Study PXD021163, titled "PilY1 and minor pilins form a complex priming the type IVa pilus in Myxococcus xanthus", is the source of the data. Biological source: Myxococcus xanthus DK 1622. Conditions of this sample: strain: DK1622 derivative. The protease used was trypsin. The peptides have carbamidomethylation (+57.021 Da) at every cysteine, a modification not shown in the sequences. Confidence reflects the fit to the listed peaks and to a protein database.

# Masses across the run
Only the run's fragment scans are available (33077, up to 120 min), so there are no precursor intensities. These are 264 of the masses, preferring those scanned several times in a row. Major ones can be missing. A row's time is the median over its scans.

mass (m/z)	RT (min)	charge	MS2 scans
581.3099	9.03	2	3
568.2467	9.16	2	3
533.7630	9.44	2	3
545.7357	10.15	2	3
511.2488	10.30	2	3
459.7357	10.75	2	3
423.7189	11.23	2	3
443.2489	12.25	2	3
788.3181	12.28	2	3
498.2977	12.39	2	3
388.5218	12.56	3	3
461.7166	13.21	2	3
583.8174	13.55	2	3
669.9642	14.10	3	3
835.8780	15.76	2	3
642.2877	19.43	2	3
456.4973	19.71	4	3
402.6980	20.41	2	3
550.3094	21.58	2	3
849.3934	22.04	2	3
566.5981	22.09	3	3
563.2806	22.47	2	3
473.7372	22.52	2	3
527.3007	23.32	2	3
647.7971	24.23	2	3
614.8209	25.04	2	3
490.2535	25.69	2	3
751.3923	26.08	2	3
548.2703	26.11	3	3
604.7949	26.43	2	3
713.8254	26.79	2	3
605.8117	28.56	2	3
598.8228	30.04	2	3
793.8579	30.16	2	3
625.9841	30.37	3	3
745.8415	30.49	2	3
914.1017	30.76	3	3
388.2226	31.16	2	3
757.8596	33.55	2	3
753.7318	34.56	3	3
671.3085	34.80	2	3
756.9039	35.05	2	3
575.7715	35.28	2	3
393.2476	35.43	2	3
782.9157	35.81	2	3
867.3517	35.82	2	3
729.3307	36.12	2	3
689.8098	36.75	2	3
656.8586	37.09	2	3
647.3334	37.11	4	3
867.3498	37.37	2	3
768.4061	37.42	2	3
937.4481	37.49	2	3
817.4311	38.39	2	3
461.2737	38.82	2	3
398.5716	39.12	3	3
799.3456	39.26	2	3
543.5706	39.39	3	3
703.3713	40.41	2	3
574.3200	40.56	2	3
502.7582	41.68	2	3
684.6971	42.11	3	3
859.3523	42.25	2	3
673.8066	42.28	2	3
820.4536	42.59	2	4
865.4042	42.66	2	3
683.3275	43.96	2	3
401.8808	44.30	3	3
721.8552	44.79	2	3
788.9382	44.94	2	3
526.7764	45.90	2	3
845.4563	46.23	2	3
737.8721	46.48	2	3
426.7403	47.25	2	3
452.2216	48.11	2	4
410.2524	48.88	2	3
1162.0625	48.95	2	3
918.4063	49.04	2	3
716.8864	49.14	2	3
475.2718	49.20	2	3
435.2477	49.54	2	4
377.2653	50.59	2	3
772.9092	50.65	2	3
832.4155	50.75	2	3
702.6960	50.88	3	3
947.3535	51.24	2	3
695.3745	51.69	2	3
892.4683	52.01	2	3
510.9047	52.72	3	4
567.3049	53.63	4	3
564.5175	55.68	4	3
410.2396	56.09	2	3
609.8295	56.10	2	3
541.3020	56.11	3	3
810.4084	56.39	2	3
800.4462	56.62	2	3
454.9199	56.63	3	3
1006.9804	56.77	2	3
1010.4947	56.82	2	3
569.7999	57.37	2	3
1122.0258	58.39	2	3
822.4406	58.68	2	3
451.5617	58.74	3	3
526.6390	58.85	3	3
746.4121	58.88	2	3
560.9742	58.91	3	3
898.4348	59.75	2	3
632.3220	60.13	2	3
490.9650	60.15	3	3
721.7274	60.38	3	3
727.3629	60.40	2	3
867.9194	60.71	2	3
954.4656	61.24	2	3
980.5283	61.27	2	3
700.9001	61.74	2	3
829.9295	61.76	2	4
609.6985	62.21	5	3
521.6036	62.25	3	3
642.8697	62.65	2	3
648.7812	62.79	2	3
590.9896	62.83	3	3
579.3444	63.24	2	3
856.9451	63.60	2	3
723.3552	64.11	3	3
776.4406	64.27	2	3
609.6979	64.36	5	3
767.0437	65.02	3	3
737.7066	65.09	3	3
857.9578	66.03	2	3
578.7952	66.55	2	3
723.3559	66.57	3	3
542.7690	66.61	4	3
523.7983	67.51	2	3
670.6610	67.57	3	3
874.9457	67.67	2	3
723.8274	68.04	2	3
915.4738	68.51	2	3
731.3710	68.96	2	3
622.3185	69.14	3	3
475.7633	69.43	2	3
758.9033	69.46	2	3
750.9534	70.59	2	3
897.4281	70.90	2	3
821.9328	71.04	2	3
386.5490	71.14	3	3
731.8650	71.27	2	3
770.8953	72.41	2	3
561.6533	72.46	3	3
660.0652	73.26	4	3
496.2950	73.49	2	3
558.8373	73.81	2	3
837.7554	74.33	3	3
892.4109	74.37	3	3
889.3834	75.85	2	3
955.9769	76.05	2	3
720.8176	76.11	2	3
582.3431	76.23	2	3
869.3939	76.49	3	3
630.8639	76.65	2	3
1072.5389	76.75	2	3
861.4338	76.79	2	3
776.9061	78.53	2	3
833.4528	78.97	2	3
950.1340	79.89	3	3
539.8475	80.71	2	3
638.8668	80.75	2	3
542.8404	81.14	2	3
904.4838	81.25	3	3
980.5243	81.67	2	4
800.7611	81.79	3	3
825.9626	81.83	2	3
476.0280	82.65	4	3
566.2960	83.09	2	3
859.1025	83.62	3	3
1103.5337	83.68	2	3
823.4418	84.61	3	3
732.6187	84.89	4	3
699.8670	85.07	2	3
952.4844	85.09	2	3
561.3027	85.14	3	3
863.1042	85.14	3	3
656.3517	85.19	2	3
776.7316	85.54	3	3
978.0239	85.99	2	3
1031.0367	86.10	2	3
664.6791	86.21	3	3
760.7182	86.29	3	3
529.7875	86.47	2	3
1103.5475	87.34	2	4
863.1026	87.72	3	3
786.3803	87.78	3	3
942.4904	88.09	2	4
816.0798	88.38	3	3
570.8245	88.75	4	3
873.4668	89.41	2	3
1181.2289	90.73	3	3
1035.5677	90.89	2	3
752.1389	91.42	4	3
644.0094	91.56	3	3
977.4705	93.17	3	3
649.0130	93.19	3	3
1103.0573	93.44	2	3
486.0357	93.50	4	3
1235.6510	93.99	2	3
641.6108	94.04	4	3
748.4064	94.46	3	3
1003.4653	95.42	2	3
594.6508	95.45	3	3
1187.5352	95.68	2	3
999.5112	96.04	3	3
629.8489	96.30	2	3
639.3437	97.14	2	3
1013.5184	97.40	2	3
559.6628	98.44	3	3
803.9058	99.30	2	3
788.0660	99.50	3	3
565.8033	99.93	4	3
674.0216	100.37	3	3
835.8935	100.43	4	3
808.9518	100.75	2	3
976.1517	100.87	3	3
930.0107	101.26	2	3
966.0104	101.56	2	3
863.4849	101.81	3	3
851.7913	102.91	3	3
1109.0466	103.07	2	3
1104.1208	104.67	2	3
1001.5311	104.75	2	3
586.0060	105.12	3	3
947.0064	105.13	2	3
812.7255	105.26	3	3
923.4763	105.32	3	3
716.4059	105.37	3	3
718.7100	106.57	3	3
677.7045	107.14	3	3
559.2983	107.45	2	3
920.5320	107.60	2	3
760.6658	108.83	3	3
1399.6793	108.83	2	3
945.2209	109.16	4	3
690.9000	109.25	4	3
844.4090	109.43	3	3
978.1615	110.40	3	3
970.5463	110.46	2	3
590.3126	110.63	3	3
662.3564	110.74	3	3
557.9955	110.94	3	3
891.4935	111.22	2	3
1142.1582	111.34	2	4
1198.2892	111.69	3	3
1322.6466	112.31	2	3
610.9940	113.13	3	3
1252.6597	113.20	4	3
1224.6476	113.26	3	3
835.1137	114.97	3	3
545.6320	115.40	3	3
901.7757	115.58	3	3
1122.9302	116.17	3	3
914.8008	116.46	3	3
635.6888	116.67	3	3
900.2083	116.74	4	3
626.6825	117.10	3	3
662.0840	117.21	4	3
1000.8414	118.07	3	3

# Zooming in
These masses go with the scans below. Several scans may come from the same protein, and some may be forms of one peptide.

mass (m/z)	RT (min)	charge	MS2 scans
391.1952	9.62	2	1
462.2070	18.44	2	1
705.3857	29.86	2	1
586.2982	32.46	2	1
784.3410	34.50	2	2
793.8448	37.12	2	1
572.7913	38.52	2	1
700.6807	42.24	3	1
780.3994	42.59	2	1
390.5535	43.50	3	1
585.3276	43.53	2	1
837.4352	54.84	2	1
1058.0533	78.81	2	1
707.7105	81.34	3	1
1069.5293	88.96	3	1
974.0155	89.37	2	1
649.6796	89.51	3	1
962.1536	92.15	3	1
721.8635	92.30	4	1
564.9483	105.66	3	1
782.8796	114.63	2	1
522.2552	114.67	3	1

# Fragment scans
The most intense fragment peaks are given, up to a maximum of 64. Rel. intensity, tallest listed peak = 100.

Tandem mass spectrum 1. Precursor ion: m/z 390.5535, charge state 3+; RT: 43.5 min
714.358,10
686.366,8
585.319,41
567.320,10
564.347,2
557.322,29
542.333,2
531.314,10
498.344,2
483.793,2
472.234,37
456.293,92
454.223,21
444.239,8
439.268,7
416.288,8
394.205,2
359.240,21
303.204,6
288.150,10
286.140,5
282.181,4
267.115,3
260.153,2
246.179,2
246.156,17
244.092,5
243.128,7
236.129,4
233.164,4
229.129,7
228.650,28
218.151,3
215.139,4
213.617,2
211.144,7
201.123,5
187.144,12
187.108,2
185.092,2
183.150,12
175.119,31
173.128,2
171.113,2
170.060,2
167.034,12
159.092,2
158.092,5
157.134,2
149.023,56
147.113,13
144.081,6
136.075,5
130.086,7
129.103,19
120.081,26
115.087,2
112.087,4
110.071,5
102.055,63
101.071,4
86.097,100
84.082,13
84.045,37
Ions assigned: y1+ (175.119); y2+ (246.156); y3+ (359.240); y4+ (456.293); y4++ (228.650); b2+ (288.150); b4+ (472.234); b5+ (585.319); b6+ (714.358); y1-NH3+ (158.092); y2-NH3+ (229.129); y4-NH3+ (439.268); y5-H2O+ (567.320); b4-H2O+ (454.223); a2+ (260.153); a4+ (444.239); a5+ (557.322); a6+ (686.366); int. SL-CO (173.128); int. PL-CO (183.150); int. PS (185.092); int. SL (201.123); int. PL (211.144); int. PLA (282.181); immonium E-H2O (84.045); immonium L/I (86.097); immonium E (102.055); immonium R-NH3 (112.087)
Peptide matches:
#1 RMPSLEPLAR, 0.99
Likely also present: VKGGLSVDIGVK, charge 3, m/z 391.24; its peaks: y1+ (147.113); y2+ (246.179); y3+ (303.204); y4+ (416.288); y5+ (531.314); b6+ (542.333)

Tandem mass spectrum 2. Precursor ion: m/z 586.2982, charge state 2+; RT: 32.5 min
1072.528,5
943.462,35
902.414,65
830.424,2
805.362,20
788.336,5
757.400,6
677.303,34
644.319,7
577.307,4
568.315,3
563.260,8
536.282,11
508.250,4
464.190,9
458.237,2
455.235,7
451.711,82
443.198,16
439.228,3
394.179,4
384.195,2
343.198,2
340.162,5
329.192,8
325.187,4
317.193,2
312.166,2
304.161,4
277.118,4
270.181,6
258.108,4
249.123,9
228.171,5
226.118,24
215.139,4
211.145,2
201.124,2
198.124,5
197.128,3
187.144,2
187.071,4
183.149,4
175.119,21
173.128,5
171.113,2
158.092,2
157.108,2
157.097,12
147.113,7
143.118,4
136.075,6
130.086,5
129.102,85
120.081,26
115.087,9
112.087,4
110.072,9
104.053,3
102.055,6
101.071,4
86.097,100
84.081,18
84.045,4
Ions assigned: y1+ (175.119); y2+ (304.161); y3+ (464.190); y4+ (563.260); y5+ (677.303); y6+ (805.362); y7+ (902.414); y7++ (451.711); y8++ (508.250); y9+ (1072.528); b2+ (157.097); b3+ (270.181); y1-H2O+ (157.108); y1-NH3+ (158.092); y6-NH3+ (788.336); y6-H2O++ (394.179); y7-NH3++ (443.198); a2+ (129.102); int. GL-CO (143.118); int. GL (171.113); int. LP-CO (183.149); int. PQ-CO (198.124); int. LP (211.145); int. PQ (226.118); int. PQN (340.162); int. PQNV (439.228); immonium E-H2O (84.045); immonium L/I (86.097); immonium Q (101.071); immonium E (102.055); immonium R-NH3 (112.087)
Peptide matches:
#1 VGLPQNVCER, 0.99
Likely also present: VKGELWEGPR, charge 2, m/z 585.82; its peaks: b2+ (228.171); y3+ (329.192); y4+ (458.237); y5+ (644.319); y6+ (757.400); y8+ (943.462)

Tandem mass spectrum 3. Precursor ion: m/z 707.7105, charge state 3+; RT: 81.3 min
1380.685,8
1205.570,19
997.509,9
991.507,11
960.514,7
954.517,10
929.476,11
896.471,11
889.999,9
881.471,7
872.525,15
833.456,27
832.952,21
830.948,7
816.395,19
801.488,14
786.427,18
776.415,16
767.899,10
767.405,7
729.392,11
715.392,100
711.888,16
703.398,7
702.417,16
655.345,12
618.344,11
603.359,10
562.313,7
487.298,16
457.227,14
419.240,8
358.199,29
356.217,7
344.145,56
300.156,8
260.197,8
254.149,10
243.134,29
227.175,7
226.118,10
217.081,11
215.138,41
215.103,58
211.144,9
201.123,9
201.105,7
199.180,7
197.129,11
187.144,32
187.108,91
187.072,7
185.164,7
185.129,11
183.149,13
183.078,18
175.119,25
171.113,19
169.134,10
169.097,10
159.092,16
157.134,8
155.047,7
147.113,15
Ions assigned: y1+ (147.113); y2+ (260.197); y8+ (702.417); y9+ (801.488); y10+ (872.525); y12++ (562.313); y14++ (655.345); y15++ (711.888); y16++ (776.415); y17++ (832.952); b2+ (215.103); b3+ (344.145); b4+ (457.227); y16-H2O++ (767.405); y16-NH3++ (767.899); a2+ (187.108); int. LAD (300.156); int. EIL (356.217); y17++ isotope (833.456)
Peptide matches:
#1 DVEILELADNHAVVSAGGALK, 0.99

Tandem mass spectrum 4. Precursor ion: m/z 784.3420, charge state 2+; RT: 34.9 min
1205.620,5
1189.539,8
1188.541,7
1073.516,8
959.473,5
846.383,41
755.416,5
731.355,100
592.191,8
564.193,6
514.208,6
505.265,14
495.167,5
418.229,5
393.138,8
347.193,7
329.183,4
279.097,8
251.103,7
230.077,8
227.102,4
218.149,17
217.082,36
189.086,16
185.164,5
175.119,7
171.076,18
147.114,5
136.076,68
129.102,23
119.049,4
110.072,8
Ions assigned: y1+ (147.114); y2+ (218.149); y3+ (347.193); y4+ (418.229); y5+ (505.265); y7+ (731.355); y8+ (846.383); y9+ (959.473); y10+ (1073.516); y11+ (1188.541); b2+ (217.082); b4+ (495.167); y1-H2O+ (129.102); y3-H2O+ (329.183); b5-NH3+ (592.191); a2+ (189.086); int. PE (227.102); int. DN (230.077); int. DY-CO (251.103); int. DY (279.097); int. YDN (393.138); immonium Y (136.076); y11+ isotope (1189.539)
Peptide matches:
#1 TDYDNLDPESAEAK, 0.99

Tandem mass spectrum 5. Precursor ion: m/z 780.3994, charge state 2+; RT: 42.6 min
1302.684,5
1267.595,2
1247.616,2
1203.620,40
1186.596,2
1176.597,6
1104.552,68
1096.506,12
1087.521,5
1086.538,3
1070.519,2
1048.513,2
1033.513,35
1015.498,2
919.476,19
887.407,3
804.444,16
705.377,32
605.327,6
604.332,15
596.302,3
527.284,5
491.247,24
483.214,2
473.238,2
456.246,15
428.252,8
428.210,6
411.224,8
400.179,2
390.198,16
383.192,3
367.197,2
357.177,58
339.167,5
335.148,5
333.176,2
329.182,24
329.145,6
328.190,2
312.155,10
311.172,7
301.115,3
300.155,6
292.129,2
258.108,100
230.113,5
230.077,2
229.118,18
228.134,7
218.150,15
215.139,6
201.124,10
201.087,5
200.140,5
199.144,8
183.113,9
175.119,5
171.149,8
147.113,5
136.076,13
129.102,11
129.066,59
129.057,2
Ions assigned: y1+ (147.113); y2+ (218.150); y3+ (333.176); y4+ (390.198); y5+ (491.247); y6+ (604.332); y7+ (705.377); y8+ (804.444); y9+ (919.476); y10+ (1033.513); y11+ (1104.552); y12+ (1203.620); y13+ (1302.684); b2+ (129.066); b3+ (258.108); b4+ (357.177); b5+ (456.246); b6+ (527.284); y1-H2O+ (129.102); y2-H2O+ (200.140); y2-NH3+ (201.124); y5-H2O+ (473.238); y10-H2O+ (1015.498); y11-H2O+ (1086.538); y11-NH3+ (1087.521); y12-NH3+ (1186.596); b4-H2O+ (339.167); a3+ (230.113); a4+ (329.182); a5+ (428.252); int. VV-CO (171.149); int. VV (199.144); int. AE (201.087); int. TL (215.139); int. EV (229.118); int. ND (230.077); int. AEV (300.155); int. AND (301.115); int. EVV (328.190); int. NDV (329.145); int. VAND (400.179)
Peptide matches:
#1 GAEVVANDVTLTGDAK, 0.99

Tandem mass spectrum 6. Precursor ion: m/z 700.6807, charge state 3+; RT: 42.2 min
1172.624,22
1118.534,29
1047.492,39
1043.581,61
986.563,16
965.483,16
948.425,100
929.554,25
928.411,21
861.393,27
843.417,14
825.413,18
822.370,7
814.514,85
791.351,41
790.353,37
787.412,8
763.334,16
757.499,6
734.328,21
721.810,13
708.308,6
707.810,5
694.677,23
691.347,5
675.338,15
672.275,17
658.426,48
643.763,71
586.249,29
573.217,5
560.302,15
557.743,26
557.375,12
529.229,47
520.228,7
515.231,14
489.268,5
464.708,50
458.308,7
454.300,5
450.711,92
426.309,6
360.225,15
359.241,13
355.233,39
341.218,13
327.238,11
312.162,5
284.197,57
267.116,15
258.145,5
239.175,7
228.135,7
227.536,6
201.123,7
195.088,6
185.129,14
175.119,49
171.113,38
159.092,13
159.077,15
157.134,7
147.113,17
Ions assigned: y1+ (175.119); y3+ (359.241); y4+ (458.308); y5+ (557.375); y6+ (658.426); y7+ (757.499); y8+ (814.514); y10+ (986.563); y11+ (1043.581); y12+ (1172.624); y17++ (825.413); b6+ (734.328); b7+ (791.351); b8+ (928.411); b8++ (464.708); b9++ (529.229); b10++ (557.743); b11++ (586.249); b12++ (643.763); b13++ (672.275); b14++ (721.810); y14-NH3++ (675.338); b9-H2O++ (520.228); b15-H2O++ (763.334); a2+ (267.116); parent-H2O+++ (694.677); int. AL-CO (157.134); int. VA (171.113); int. AL (185.129); int. GH (195.088); int. VT (201.123); int. GVT (258.145); int. VAL (284.197)
Peptide matches:
#1 MYRPGEGHEGGDGVTVVALR, 0.99

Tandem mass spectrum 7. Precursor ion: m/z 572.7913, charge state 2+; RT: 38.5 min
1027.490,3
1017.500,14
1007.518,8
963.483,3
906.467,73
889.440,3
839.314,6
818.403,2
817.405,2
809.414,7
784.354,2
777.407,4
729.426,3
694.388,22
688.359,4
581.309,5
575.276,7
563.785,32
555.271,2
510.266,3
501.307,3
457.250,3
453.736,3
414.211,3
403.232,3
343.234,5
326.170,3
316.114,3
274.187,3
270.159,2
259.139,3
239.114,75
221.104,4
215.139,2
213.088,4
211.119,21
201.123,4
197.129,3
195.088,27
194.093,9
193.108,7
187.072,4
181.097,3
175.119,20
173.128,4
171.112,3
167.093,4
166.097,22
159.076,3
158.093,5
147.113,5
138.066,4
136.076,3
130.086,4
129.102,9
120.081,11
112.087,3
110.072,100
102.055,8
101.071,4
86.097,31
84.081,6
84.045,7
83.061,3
Ions assigned: y1+ (175.119); y4+ (510.266); y5+ (581.309); y6+ (694.388); y7+ (809.414); y8+ (906.467); y8++ (453.736); y9+ (1007.518); b2+ (239.114); y1-NH3+ (158.093); y2-NH3+ (259.139); y8-NH3+ (889.440); b2-H2O+ (221.104); a2+ (211.119); parent-H2O++ (563.785); int. AS (159.076); int. PD (213.088); int. PDL (326.170); immonium L/I (86.097); immonium H (110.072); immonium R-NH3 (112.087); immonium F (120.081)
Peptide matches:
#1 HTPDLASFTR, 0.99

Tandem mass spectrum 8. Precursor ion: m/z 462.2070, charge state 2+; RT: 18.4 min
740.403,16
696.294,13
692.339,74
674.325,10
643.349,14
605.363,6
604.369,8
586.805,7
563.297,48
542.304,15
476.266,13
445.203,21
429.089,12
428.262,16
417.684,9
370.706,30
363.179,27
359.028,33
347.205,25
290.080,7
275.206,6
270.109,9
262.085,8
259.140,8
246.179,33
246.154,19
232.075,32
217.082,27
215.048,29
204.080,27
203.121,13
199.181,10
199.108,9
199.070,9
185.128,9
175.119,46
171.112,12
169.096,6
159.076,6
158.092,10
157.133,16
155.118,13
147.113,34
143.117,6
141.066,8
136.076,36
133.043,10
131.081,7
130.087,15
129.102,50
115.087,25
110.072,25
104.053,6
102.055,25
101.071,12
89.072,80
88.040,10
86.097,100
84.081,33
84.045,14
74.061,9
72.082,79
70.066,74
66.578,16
Ions assigned: y1+ (175.119); y3+ (363.179); y4+ (476.266); y5+ (563.297); y6+ (692.339); b2+ (232.075); y1-NH3+ (158.092); y6-H2O+ (674.325); y7-H2O++ (417.684); a2+ (204.080); immonium E-H2O (84.045); immonium L/I (86.097); immonium E (102.055); immonium M (104.053); immonium C(cam) (133.043)
Peptide matches:
#1 ACESLGMR, 0.99

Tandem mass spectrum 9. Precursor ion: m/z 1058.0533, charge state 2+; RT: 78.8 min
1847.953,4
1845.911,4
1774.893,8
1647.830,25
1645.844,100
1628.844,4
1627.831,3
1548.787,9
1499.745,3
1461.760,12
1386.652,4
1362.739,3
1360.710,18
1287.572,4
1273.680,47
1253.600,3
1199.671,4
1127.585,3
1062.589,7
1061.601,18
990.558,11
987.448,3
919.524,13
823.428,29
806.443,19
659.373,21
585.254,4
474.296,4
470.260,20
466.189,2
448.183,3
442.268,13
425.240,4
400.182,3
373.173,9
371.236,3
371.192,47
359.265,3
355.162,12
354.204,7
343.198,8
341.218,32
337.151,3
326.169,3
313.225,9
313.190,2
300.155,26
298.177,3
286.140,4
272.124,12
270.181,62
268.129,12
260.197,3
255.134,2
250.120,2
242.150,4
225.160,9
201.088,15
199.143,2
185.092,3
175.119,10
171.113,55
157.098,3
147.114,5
Ions assigned: y1+ (147.114); y2+ (260.197); y3+ (359.265); y4+ (474.296); y6+ (659.373); y7+ (806.443); y8+ (919.524); y9+ (990.558); y10+ (1061.601); y12+ (1273.680); y13+ (1360.710); y14+ (1461.760); y15+ (1548.787); y16+ (1645.844); y16++ (823.428); y17+ (1774.893); y18+ (1845.911); b2+ (171.113); b3+ (270.181); b4+ (341.218); b5+ (470.260); y16-H2O+ (1627.831); a4+ (313.225); a5+ (442.268); int. PS-CO (157.098); int. PS (185.092); int. VV (199.143); int. AE (201.088); int. PST-H2O (268.129); int. PST (286.140); int. VAE (300.155); int. PDAA (355.162); int. DAAL (371.192); int. PSTS (373.173); int. GQDV (400.182); int. FGQD (448.183); int. PSTSPD (585.254); y16-H2O+ isotope (1628.844)
Peptide matches:
#1 AVVAEPSTSPDAALFGQDVLK, 0.99

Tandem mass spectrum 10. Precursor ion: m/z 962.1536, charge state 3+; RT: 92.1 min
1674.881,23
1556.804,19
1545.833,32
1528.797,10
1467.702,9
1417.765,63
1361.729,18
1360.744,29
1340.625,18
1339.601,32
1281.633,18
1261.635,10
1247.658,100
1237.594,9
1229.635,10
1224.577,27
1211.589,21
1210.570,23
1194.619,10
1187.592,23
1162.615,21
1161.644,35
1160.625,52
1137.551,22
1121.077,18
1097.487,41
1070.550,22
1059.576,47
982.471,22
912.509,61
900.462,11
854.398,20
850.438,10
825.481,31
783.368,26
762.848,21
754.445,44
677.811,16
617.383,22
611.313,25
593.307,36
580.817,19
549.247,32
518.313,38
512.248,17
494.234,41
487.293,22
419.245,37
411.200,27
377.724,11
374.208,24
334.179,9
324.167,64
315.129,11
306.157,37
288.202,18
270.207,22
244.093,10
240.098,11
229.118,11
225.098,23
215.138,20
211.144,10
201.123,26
Ions assigned: y2+ (288.202); y3+ (419.245); y4+ (518.313); y5+ (617.383); y6+ (754.445); y6++ (377.724); y7+ (825.481); y8+ (912.509); y9+ (1059.576); y10+ (1160.625); y10++ (580.817); y11+ (1247.658); y12+ (1360.744); y13+ (1417.765); y14+ (1545.833); y15+ (1674.881); y21++ (1137.551); b3+ (324.167); b4+ (411.200); b5+ (512.248); b6+ (611.313); b6++ (306.157); b8+ (783.368); b9+ (854.398); b10+ (982.471); b11+ (1097.487); b11++ (549.247); b12+ (1210.570); b13+ (1339.601); b15++ (762.848); y11-H2O+ (1229.635); y14-NH3+ (1528.797); b5-H2O+ (494.234); b6-H2O+ (593.307); int. TV (201.123); int. HS (225.098); int. DL (229.118); int. QD (244.093); int. DAQ (315.129)
Peptide matches:
#1 SVHSTVGDAQDLEQGLSTFSAHVVMLR, 0.90

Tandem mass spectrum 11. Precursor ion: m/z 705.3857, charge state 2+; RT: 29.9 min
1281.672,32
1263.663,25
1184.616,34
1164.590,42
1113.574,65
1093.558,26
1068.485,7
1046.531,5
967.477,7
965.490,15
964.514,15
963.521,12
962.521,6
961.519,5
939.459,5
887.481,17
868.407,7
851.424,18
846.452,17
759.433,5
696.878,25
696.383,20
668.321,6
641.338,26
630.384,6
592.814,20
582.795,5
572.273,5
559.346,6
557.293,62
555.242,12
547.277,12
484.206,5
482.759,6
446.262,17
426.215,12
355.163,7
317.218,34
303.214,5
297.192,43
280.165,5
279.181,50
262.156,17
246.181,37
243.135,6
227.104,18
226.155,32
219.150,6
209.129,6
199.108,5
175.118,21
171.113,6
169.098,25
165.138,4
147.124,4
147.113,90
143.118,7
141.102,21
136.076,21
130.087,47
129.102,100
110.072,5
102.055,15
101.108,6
Ions assigned: y1+ (147.113); y2+ (246.181); y3+ (317.218); y4+ (446.262); y5+ (559.346); y6+ (630.384); y7+ (759.433); y8+ (887.481); y10+ (1113.574); y10++ (557.293); y11+ (1184.616); y11++ (592.814); y12+ (1281.672); y12++ (641.338); b2+ (226.155); b3+ (297.192); b8+ (851.424); b8++ (426.215); b9+ (964.514); b9++ (482.759); b10+ (1093.558); b10++ (547.277); b11+ (1164.590); b11++ (582.795); b12+ (1263.663); y1-H2O+ (129.102); y1-NH3+ (130.087); b2-NH3+ (209.129); b3-H2O+ (279.181); b3-NH3+ (280.165); a1+ (101.108); parent-H2O++ (696.383); parent-NH3++ (696.878); int. PA-CO (141.102); int. AV-CO (143.118); int. PA (169.098); int. AV (171.113); int. PE-CO (199.108); int. PE (227.104); int. IE (243.135); int. PEQ (355.163); int. PEQE (484.206); int. PEQEA (555.242); int. PEQEAI (668.321); immonium E (102.055)
Peptide matches:
#1 KPAPEQEAIEAVK, 0.99

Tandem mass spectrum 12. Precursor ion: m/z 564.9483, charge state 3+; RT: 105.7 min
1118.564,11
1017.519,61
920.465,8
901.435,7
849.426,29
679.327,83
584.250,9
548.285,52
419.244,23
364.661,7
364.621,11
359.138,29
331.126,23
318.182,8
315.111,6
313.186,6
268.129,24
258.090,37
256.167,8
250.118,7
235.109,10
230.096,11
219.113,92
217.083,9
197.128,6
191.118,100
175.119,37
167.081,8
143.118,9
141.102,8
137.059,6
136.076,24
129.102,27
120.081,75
Ions assigned: y1+ (175.119); y3+ (419.244); y4+ (548.285); y5+ (679.327); y7+ (849.426); y8+ (920.465); y9+ (1017.519); y10+ (1118.564); b2+ (219.113); b3+ (318.182); b9+ (901.435); a2+ (191.118); int. VP (197.128); int. PC-CO (230.096); int. PC (258.090); int. PCT (359.138); int. PCTPAG (584.250); immonium F (120.081)
Peptide matches:
#1 AFVPCTPAGIMEMLR, 0.99

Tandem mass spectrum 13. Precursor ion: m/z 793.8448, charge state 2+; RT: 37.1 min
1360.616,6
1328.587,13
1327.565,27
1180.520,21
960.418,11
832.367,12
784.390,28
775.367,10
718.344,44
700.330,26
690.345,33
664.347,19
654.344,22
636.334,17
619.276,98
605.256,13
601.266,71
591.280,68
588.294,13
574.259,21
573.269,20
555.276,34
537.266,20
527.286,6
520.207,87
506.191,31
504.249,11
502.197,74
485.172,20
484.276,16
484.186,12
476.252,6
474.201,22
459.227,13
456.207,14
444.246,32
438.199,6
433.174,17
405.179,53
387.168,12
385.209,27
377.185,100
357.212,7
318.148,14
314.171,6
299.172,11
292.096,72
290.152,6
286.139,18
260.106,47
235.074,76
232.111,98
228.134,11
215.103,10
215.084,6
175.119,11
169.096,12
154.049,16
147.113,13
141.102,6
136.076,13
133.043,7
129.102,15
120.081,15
Ions assigned: y1+ (147.113); y4+ (444.246); y6+ (588.294); y8+ (832.367); y9+ (960.418); y11+ (1180.520); y12+ (1327.565); b2+ (260.106); y1-H2O+ (129.102); a1+ (133.043); a2+ (232.111); immonium F (120.081); immonium Y (136.076)
Peptide matches:
#1 CVFGYQDEGSPAEK, 0.99

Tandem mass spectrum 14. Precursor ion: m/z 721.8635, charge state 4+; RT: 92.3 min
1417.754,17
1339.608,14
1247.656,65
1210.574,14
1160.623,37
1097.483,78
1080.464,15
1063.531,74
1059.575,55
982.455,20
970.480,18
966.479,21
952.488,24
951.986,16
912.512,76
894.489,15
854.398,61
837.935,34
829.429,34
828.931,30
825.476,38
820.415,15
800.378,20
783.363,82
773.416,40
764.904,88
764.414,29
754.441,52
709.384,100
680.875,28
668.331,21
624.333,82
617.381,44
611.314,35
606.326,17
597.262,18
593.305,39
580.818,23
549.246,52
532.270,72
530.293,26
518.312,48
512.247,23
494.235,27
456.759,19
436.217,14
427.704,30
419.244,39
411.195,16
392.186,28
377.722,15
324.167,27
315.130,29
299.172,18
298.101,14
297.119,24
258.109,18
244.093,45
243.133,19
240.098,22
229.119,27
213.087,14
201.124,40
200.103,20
The same neutral mass as scan 10, in a different charge state and at about the same time. Shared peaks include scan 10's y6++, y7+, y8+, y9+, y10+, y10++, y11+ and y13+.
Ions assigned: y3+ (419.244); y4+ (518.312); y5+ (617.381); y6+ (754.441); y6++ (377.722); y7+ (825.476); y8+ (912.512); y8++ (456.759); y9+ (1059.575); y9++ (530.293); y10+ (1160.623); y10++ (580.818); y11+ (1247.656); y11++ (624.333); y12++ (680.875); y13+ (1417.754); y13++ (709.384); y14++ (773.416); y15++ (837.935); y16++ (894.489); y17++ (951.986); b3+ (324.167); b4+ (411.195); b5+ (512.247); b6+ (611.314); b7+ (668.331); b8+ (783.363); b8++ (392.186); b9+ (854.398); b9++ (427.704); b10+ (982.455); b11+ (1097.483); b11++ (549.246); b12+ (1210.574); b13+ (1339.608); y14-H2O++ (764.414); y14-NH3++ (764.904); y15-H2O++ (828.931); y15-NH3++ (829.429); b5-H2O+ (494.235); b6-H2O+ (593.305); b11-NH3+ (1080.464); int. AQ (200.103); int. TV (201.124); int. DL (229.119); int. EQ-H2O (240.098); int. LE (243.133); int. QD (244.093); int. EQ (258.109); int. QGL (299.172); int. DAQ (315.130); y17++ isotope (952.488)
Peptide matches:
#1 SVHSTVGDAQDLEQGLSTFSAHVVMLR, 0.99
Likely also present: TAEQLAADIGMPDEVETVFK, charge 3, m/z 722.02; its peaks: b8+ (800.378); y8+ (966.479); b10+ (970.480); y9+ (1063.531)

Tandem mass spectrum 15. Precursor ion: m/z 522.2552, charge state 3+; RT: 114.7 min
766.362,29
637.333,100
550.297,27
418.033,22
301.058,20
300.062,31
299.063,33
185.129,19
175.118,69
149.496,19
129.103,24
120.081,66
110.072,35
Ions assigned: y1+ (175.118); y4+ (550.297); y5+ (637.333); y6+ (766.362); int. AL (185.129); immonium F (120.081)
Peptide matches:
#1 ADDALAELESFLDR, 0.90

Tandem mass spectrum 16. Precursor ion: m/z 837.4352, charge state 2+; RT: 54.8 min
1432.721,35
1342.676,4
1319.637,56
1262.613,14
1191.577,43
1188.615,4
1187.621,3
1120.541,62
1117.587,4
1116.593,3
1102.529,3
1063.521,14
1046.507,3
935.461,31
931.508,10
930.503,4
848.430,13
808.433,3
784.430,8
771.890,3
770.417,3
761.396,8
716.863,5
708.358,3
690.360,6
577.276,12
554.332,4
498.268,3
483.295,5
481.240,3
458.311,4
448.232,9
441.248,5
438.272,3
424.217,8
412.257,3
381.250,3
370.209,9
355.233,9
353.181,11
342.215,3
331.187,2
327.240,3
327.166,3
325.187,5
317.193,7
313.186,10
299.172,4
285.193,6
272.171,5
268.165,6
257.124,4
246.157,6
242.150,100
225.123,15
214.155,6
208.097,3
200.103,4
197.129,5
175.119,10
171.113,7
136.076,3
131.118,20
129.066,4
Ions assigned: y1+ (175.119); y2+ (246.157); y3+ (317.193); y4+ (448.232); y5+ (577.276); y6+ (690.360); y7+ (761.396); y8+ (848.430); y9+ (935.461); y10+ (1063.521); y11+ (1120.541); y12+ (1191.577); y13+ (1262.613); y14+ (1319.637); y15+ (1432.721); y15++ (716.863); b2+ (242.150); b3+ (355.233); b4+ (412.257); b5+ (483.295); b6+ (554.332); y11-H2O+ (1102.529); y16-H2O++ (771.890); b2-NH3+ (225.123); b9-H2O+ (808.433); a2+ (214.155); a3+ (327.240); int. GA (129.066); int. IG (171.113); int. GAA (200.103); int. AGQ (257.124); int. QIG (299.172); int. IGAA (313.186); int. QIGA (370.209)
Peptide matches:
#1 LQIGAAGQSSAIEMAAR, 0.99

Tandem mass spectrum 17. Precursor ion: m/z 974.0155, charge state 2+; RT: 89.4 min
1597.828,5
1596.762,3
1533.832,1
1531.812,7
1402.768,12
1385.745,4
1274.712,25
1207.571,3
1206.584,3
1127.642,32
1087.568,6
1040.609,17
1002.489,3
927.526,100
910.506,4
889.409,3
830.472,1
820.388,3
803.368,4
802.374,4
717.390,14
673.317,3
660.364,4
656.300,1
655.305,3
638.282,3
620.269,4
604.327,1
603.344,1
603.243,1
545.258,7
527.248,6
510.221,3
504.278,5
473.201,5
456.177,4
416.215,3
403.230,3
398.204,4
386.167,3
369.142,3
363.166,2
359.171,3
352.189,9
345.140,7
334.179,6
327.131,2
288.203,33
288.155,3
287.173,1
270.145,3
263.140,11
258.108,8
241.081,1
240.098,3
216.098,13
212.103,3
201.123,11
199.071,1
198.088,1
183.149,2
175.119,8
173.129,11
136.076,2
Ions assigned: y1+ (175.119); y2+ (288.203); y3+ (403.230); y4+ (504.278); y5+ (603.344); y6+ (660.364); y7+ (717.390); y8+ (830.472); y9+ (927.526); y10+ (1040.609); y11+ (1127.642); y12+ (1274.712); y13+ (1402.768); y14+ (1531.812); b2+ (201.123); b3+ (288.155); b4+ (416.215); b5+ (545.258); b6+ (673.317); b7+ (820.388); y9-NH3+ (910.506); y13-NH3+ (1385.745); b3-H2O+ (270.145); b4-H2O+ (398.204); b5-H2O+ (527.248); b6-H2O+ (655.305); b7-H2O+ (802.374); b8-H2O+ (889.409); b9-H2O+ (1002.489); a2+ (173.129); int. SQ-H2O (198.088); int. SQ (216.098); int. QE-H2O (240.098); int. QE (258.108); int. SQE-H2O (327.131); int. SQE (345.140); int. QFS (363.166); int. QEQ (386.167); int. SQEQ (473.201)
Peptide matches:
#1 SLSQEQFSLPLGGVTDLR, 0.99

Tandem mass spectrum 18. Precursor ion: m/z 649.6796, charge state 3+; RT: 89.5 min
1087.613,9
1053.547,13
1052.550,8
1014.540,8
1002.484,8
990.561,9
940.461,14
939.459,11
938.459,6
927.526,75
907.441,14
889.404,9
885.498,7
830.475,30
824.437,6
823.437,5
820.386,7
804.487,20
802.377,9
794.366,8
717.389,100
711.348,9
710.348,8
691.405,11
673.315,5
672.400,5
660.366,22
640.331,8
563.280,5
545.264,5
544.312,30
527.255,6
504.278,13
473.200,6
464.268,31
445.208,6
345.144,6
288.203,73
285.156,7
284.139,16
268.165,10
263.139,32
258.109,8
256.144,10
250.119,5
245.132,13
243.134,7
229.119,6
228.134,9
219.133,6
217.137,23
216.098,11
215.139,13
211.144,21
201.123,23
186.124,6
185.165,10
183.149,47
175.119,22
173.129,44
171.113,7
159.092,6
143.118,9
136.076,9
Same neutral mass as scan 17, at another charge and at about the same time. Recurring here: that scan's b7+, y1+, y2+, y4+, y6+, y7+, y8+ and y9+.
Ions assigned: y1+ (175.119); y2+ (288.203); y4+ (504.278); y6+ (660.366); y7+ (717.389); y8+ (830.475); y9+ (927.526); y9++ (464.268); b2+ (201.123); b6+ (673.315); b7+ (820.386); b7-H2O+ (802.377); b8-H2O+ (889.404); b9-H2O+ (1002.484); a2+ (173.129); int. LG-CO (143.118); int. LG (171.113); int. LP-CO (183.149); int. LP (211.144); int. SQ (216.098); int. LGG (228.134); int. DL (229.119); int. QE (258.109); int. PLG (268.165); int. SQEQ (473.200)
Peptide matches:
#1 SLSQEQFSLPLGGVTDLR, 0.99

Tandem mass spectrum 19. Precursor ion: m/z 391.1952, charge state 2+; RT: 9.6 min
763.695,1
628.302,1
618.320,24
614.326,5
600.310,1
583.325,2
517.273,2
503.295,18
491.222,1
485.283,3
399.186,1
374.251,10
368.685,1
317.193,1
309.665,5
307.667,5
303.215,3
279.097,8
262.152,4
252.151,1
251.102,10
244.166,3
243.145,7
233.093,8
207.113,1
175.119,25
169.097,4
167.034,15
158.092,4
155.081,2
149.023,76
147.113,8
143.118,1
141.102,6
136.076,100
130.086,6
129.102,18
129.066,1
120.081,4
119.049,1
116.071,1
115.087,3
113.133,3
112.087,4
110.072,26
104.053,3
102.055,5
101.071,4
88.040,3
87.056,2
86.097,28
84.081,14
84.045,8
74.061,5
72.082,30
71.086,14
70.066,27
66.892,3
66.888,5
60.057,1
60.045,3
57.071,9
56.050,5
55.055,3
Ions assigned: y1+ (175.119); y2+ (262.152); y5+ (503.295); y5++ (252.151); y6+ (618.320); y6++ (309.665); b2+ (279.097); y1-NH3+ (158.092); y5-H2O+ (485.283); y5-H2O++ (243.145); y6-H2O+ (600.310); a2+ (251.102); immonium S (60.045); immonium L/I (86.097); immonium D (88.040); immonium R-NH3 (112.087); immonium Y (136.076)
Peptide matches:
#1 YDALGSR, 0.85

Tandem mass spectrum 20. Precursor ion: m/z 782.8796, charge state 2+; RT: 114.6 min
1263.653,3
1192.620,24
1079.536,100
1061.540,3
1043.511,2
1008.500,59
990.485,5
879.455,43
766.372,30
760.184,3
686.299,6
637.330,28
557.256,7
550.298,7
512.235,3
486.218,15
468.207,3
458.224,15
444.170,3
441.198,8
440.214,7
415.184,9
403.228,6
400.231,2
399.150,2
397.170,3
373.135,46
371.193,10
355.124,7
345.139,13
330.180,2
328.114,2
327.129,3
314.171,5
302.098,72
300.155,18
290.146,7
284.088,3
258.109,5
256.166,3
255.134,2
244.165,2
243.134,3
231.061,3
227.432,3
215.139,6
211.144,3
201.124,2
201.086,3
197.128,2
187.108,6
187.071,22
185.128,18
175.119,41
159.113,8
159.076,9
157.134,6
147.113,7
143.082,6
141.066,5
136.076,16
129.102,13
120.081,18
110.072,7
Same neutral mass as scan 15, in a different charge state and at about the same time. Recurring here: scan 15's y1+, y4+, y5+ and y6+.
Ions assigned: y1+ (175.119); y2+ (290.146); y3+ (403.228); y4+ (550.298); y5+ (637.330); y6+ (766.372); y7+ (879.455); y8+ (1008.500); y9+ (1079.536); y10+ (1192.620); y11+ (1263.653); b2+ (187.071); b3+ (302.098); b4+ (373.135); b5+ (486.218); b6+ (557.256); b7+ (686.299); y8-H2O+ (990.485); b3-H2O+ (284.088); b4-H2O+ (355.124); b5-H2O+ (468.207); a2+ (159.076); a4+ (345.139); a5+ (458.224); int. AL-CO (157.134); int. AL (185.128); int. AE (201.086); int. EL-CO (215.139); int. DD (231.061); int. EL (243.134); int. ALA (256.166); int. DAL (300.155); int. LAE (314.171); int. DALA (371.193); int. DDAL (415.184); immonium F (120.081)
Peptide matches:
#1 ADDALAELESFLDR, 0.99

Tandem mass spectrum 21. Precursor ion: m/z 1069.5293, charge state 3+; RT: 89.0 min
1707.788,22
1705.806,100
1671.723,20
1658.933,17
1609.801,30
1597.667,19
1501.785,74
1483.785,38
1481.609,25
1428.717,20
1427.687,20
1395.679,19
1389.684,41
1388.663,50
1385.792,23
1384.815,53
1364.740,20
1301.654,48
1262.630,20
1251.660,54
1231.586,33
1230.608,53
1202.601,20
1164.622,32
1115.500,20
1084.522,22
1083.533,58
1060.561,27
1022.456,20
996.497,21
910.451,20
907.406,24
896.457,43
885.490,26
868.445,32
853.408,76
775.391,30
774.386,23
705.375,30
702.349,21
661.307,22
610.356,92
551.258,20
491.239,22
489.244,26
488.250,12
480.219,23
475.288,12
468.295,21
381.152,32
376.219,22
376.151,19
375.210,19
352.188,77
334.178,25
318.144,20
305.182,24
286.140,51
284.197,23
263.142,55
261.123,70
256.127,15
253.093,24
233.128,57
Ions assigned: y3+ (305.182); y4+ (376.219); y5+ (475.288); y7+ (705.375); y8+ (868.445); y9+ (996.497); y10+ (1083.533); y11+ (1230.608); y13+ (1388.663); y16+ (1705.806); y16++ (853.408); b3+ (286.140); b9+ (907.406); b12+ (1202.601); b15+ (1501.785); b15-H2O+ (1483.785); int. PGY (318.144); int. PAGQH (491.239)
Peptide matches:
#1 GVEMPAGQHPVVVSLPGYSAFSQYTEVASAK, 0.90

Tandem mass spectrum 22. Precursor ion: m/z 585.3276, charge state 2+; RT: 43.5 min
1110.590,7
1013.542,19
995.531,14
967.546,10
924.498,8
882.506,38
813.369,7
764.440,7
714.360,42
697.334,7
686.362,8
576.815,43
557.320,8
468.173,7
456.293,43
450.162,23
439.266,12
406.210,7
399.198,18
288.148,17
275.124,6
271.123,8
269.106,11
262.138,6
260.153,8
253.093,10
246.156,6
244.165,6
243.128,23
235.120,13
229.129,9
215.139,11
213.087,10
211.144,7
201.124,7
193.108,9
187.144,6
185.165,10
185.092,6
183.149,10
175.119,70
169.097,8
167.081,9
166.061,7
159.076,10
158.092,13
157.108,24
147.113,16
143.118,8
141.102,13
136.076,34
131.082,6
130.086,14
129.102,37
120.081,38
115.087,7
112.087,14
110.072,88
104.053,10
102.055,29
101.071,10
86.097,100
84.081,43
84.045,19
The same neutral mass as scan 1, at another charge and at about the same time. The peaks in common include that scan's b2+, b6+, y1+, y2+ and y4+.
Ions assigned: y1+ (175.119); y2+ (246.156); y4+ (456.293); y8+ (882.506); y9+ (1013.542); b2+ (288.148); b6+ (714.360); b7++ (406.210); b8+ (924.498); b9+ (995.531); y1-H2O+ (157.108); y1-NH3+ (158.092); y2-NH3+ (229.129); y4-NH3+ (439.266); b2-NH3+ (271.123); b6-NH3+ (697.334); a2+ (260.153); a6+ (686.362); a9+ (967.546); parent-NH3++ (576.815); int. PS-H2O (167.081); int. PL-CO (183.149); int. PS (185.092); int. SL (201.124); int. PL (211.144); immonium E-H2O (84.045); immonium L/I (86.097); immonium E (102.055); immonium M (104.053); immonium R-NH3 (112.087)
Peptide matches:
#1 RMPSLEPLAR, 0.99

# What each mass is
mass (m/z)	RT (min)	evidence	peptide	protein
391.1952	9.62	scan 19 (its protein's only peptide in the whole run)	YDALGSR	RHS repeat protein (Q1CXS7) (rests on one peptide)
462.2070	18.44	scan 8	ACESLGMR	folD1
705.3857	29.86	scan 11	KPAPEQEAIEAVK	Lipoprotein (Q1D180)
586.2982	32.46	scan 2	VGLPQNVCER	mutS2
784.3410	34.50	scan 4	TDYDNLDPESAEAK	PEGA domain-containing protein (Q1D9H1)
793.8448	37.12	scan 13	CVFGYQDEGSPAEK	Lipoprotein (Q1D180)
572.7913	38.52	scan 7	HTPDLASFTR	folD1
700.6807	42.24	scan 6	MYRPGEGHEGGDGVTVVALR	mutS2
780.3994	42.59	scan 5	GAEVVANDVTLTGDAK	mutS2
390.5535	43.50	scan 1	RMPSLEPLAR	mutS2
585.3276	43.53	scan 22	RMPSLEPLAR	mutS2
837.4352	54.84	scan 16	LQIGAAGQSSAIEMAAR	mutS2
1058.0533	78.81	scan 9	AVVAEPSTSPDAALFGQDVLK	PEGA domain-containing protein (Q1D9H1)
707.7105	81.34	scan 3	DVEILELADNHAVVSAGGALK	mutS2
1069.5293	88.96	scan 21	GVEMPAGQHPVVVSLPGYSAFSQYTEVASAK	PEGA domain-containing protein (Q1D9H1)
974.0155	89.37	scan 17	SLSQEQFSLPLGGVTDLR	mutS2
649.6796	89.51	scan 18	SLSQEQFSLPLGGVTDLR	mutS2
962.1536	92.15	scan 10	SVHSTVGDAQDLEQGLSTFSAHVVMLR	mutS2
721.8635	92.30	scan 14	SVHSTVGDAQDLEQGLSTFSAHVVMLR	mutS2
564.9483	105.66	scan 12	AFVPCTPAGIMEMLR	folD1
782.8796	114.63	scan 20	ADDALAELESFLDR	mutS2
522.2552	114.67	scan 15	ADDALAELESFLDR	mutS2

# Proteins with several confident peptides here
- Scans 1, 2, 3, 5, 6, 10, 14, 15, 16, 17, 18, 20 and 22: 9 peptides of Endonuclease MutS2 (mutS2, Q1D4Q8). These scans cover residues 59-76, 126-135, 317-332, 377-403, 484-510, 656-676, 732-745 and 781-800 of its 801 residues.
- Scans 4, 9 and 21: 3 peptides of PEGA domain-containing protein (MXAN_2482, Q1D9H1). These scans cover residues 183-196, 243-263 and 305-335 of its 500 residues.
- Scans 7, 8 and 12: 3 peptides of Bifunctional protein FolD 1 (folD1, Q1DA76). These scans cover residues 55-62, 136-150 and 193-202 of its 292 residues.
- Scans 11 and 13: 2 peptides of Lipoprotein (MXAN_5450, Q1D180). These scans cover residues 33-45 and 126-139 of its 396 residues.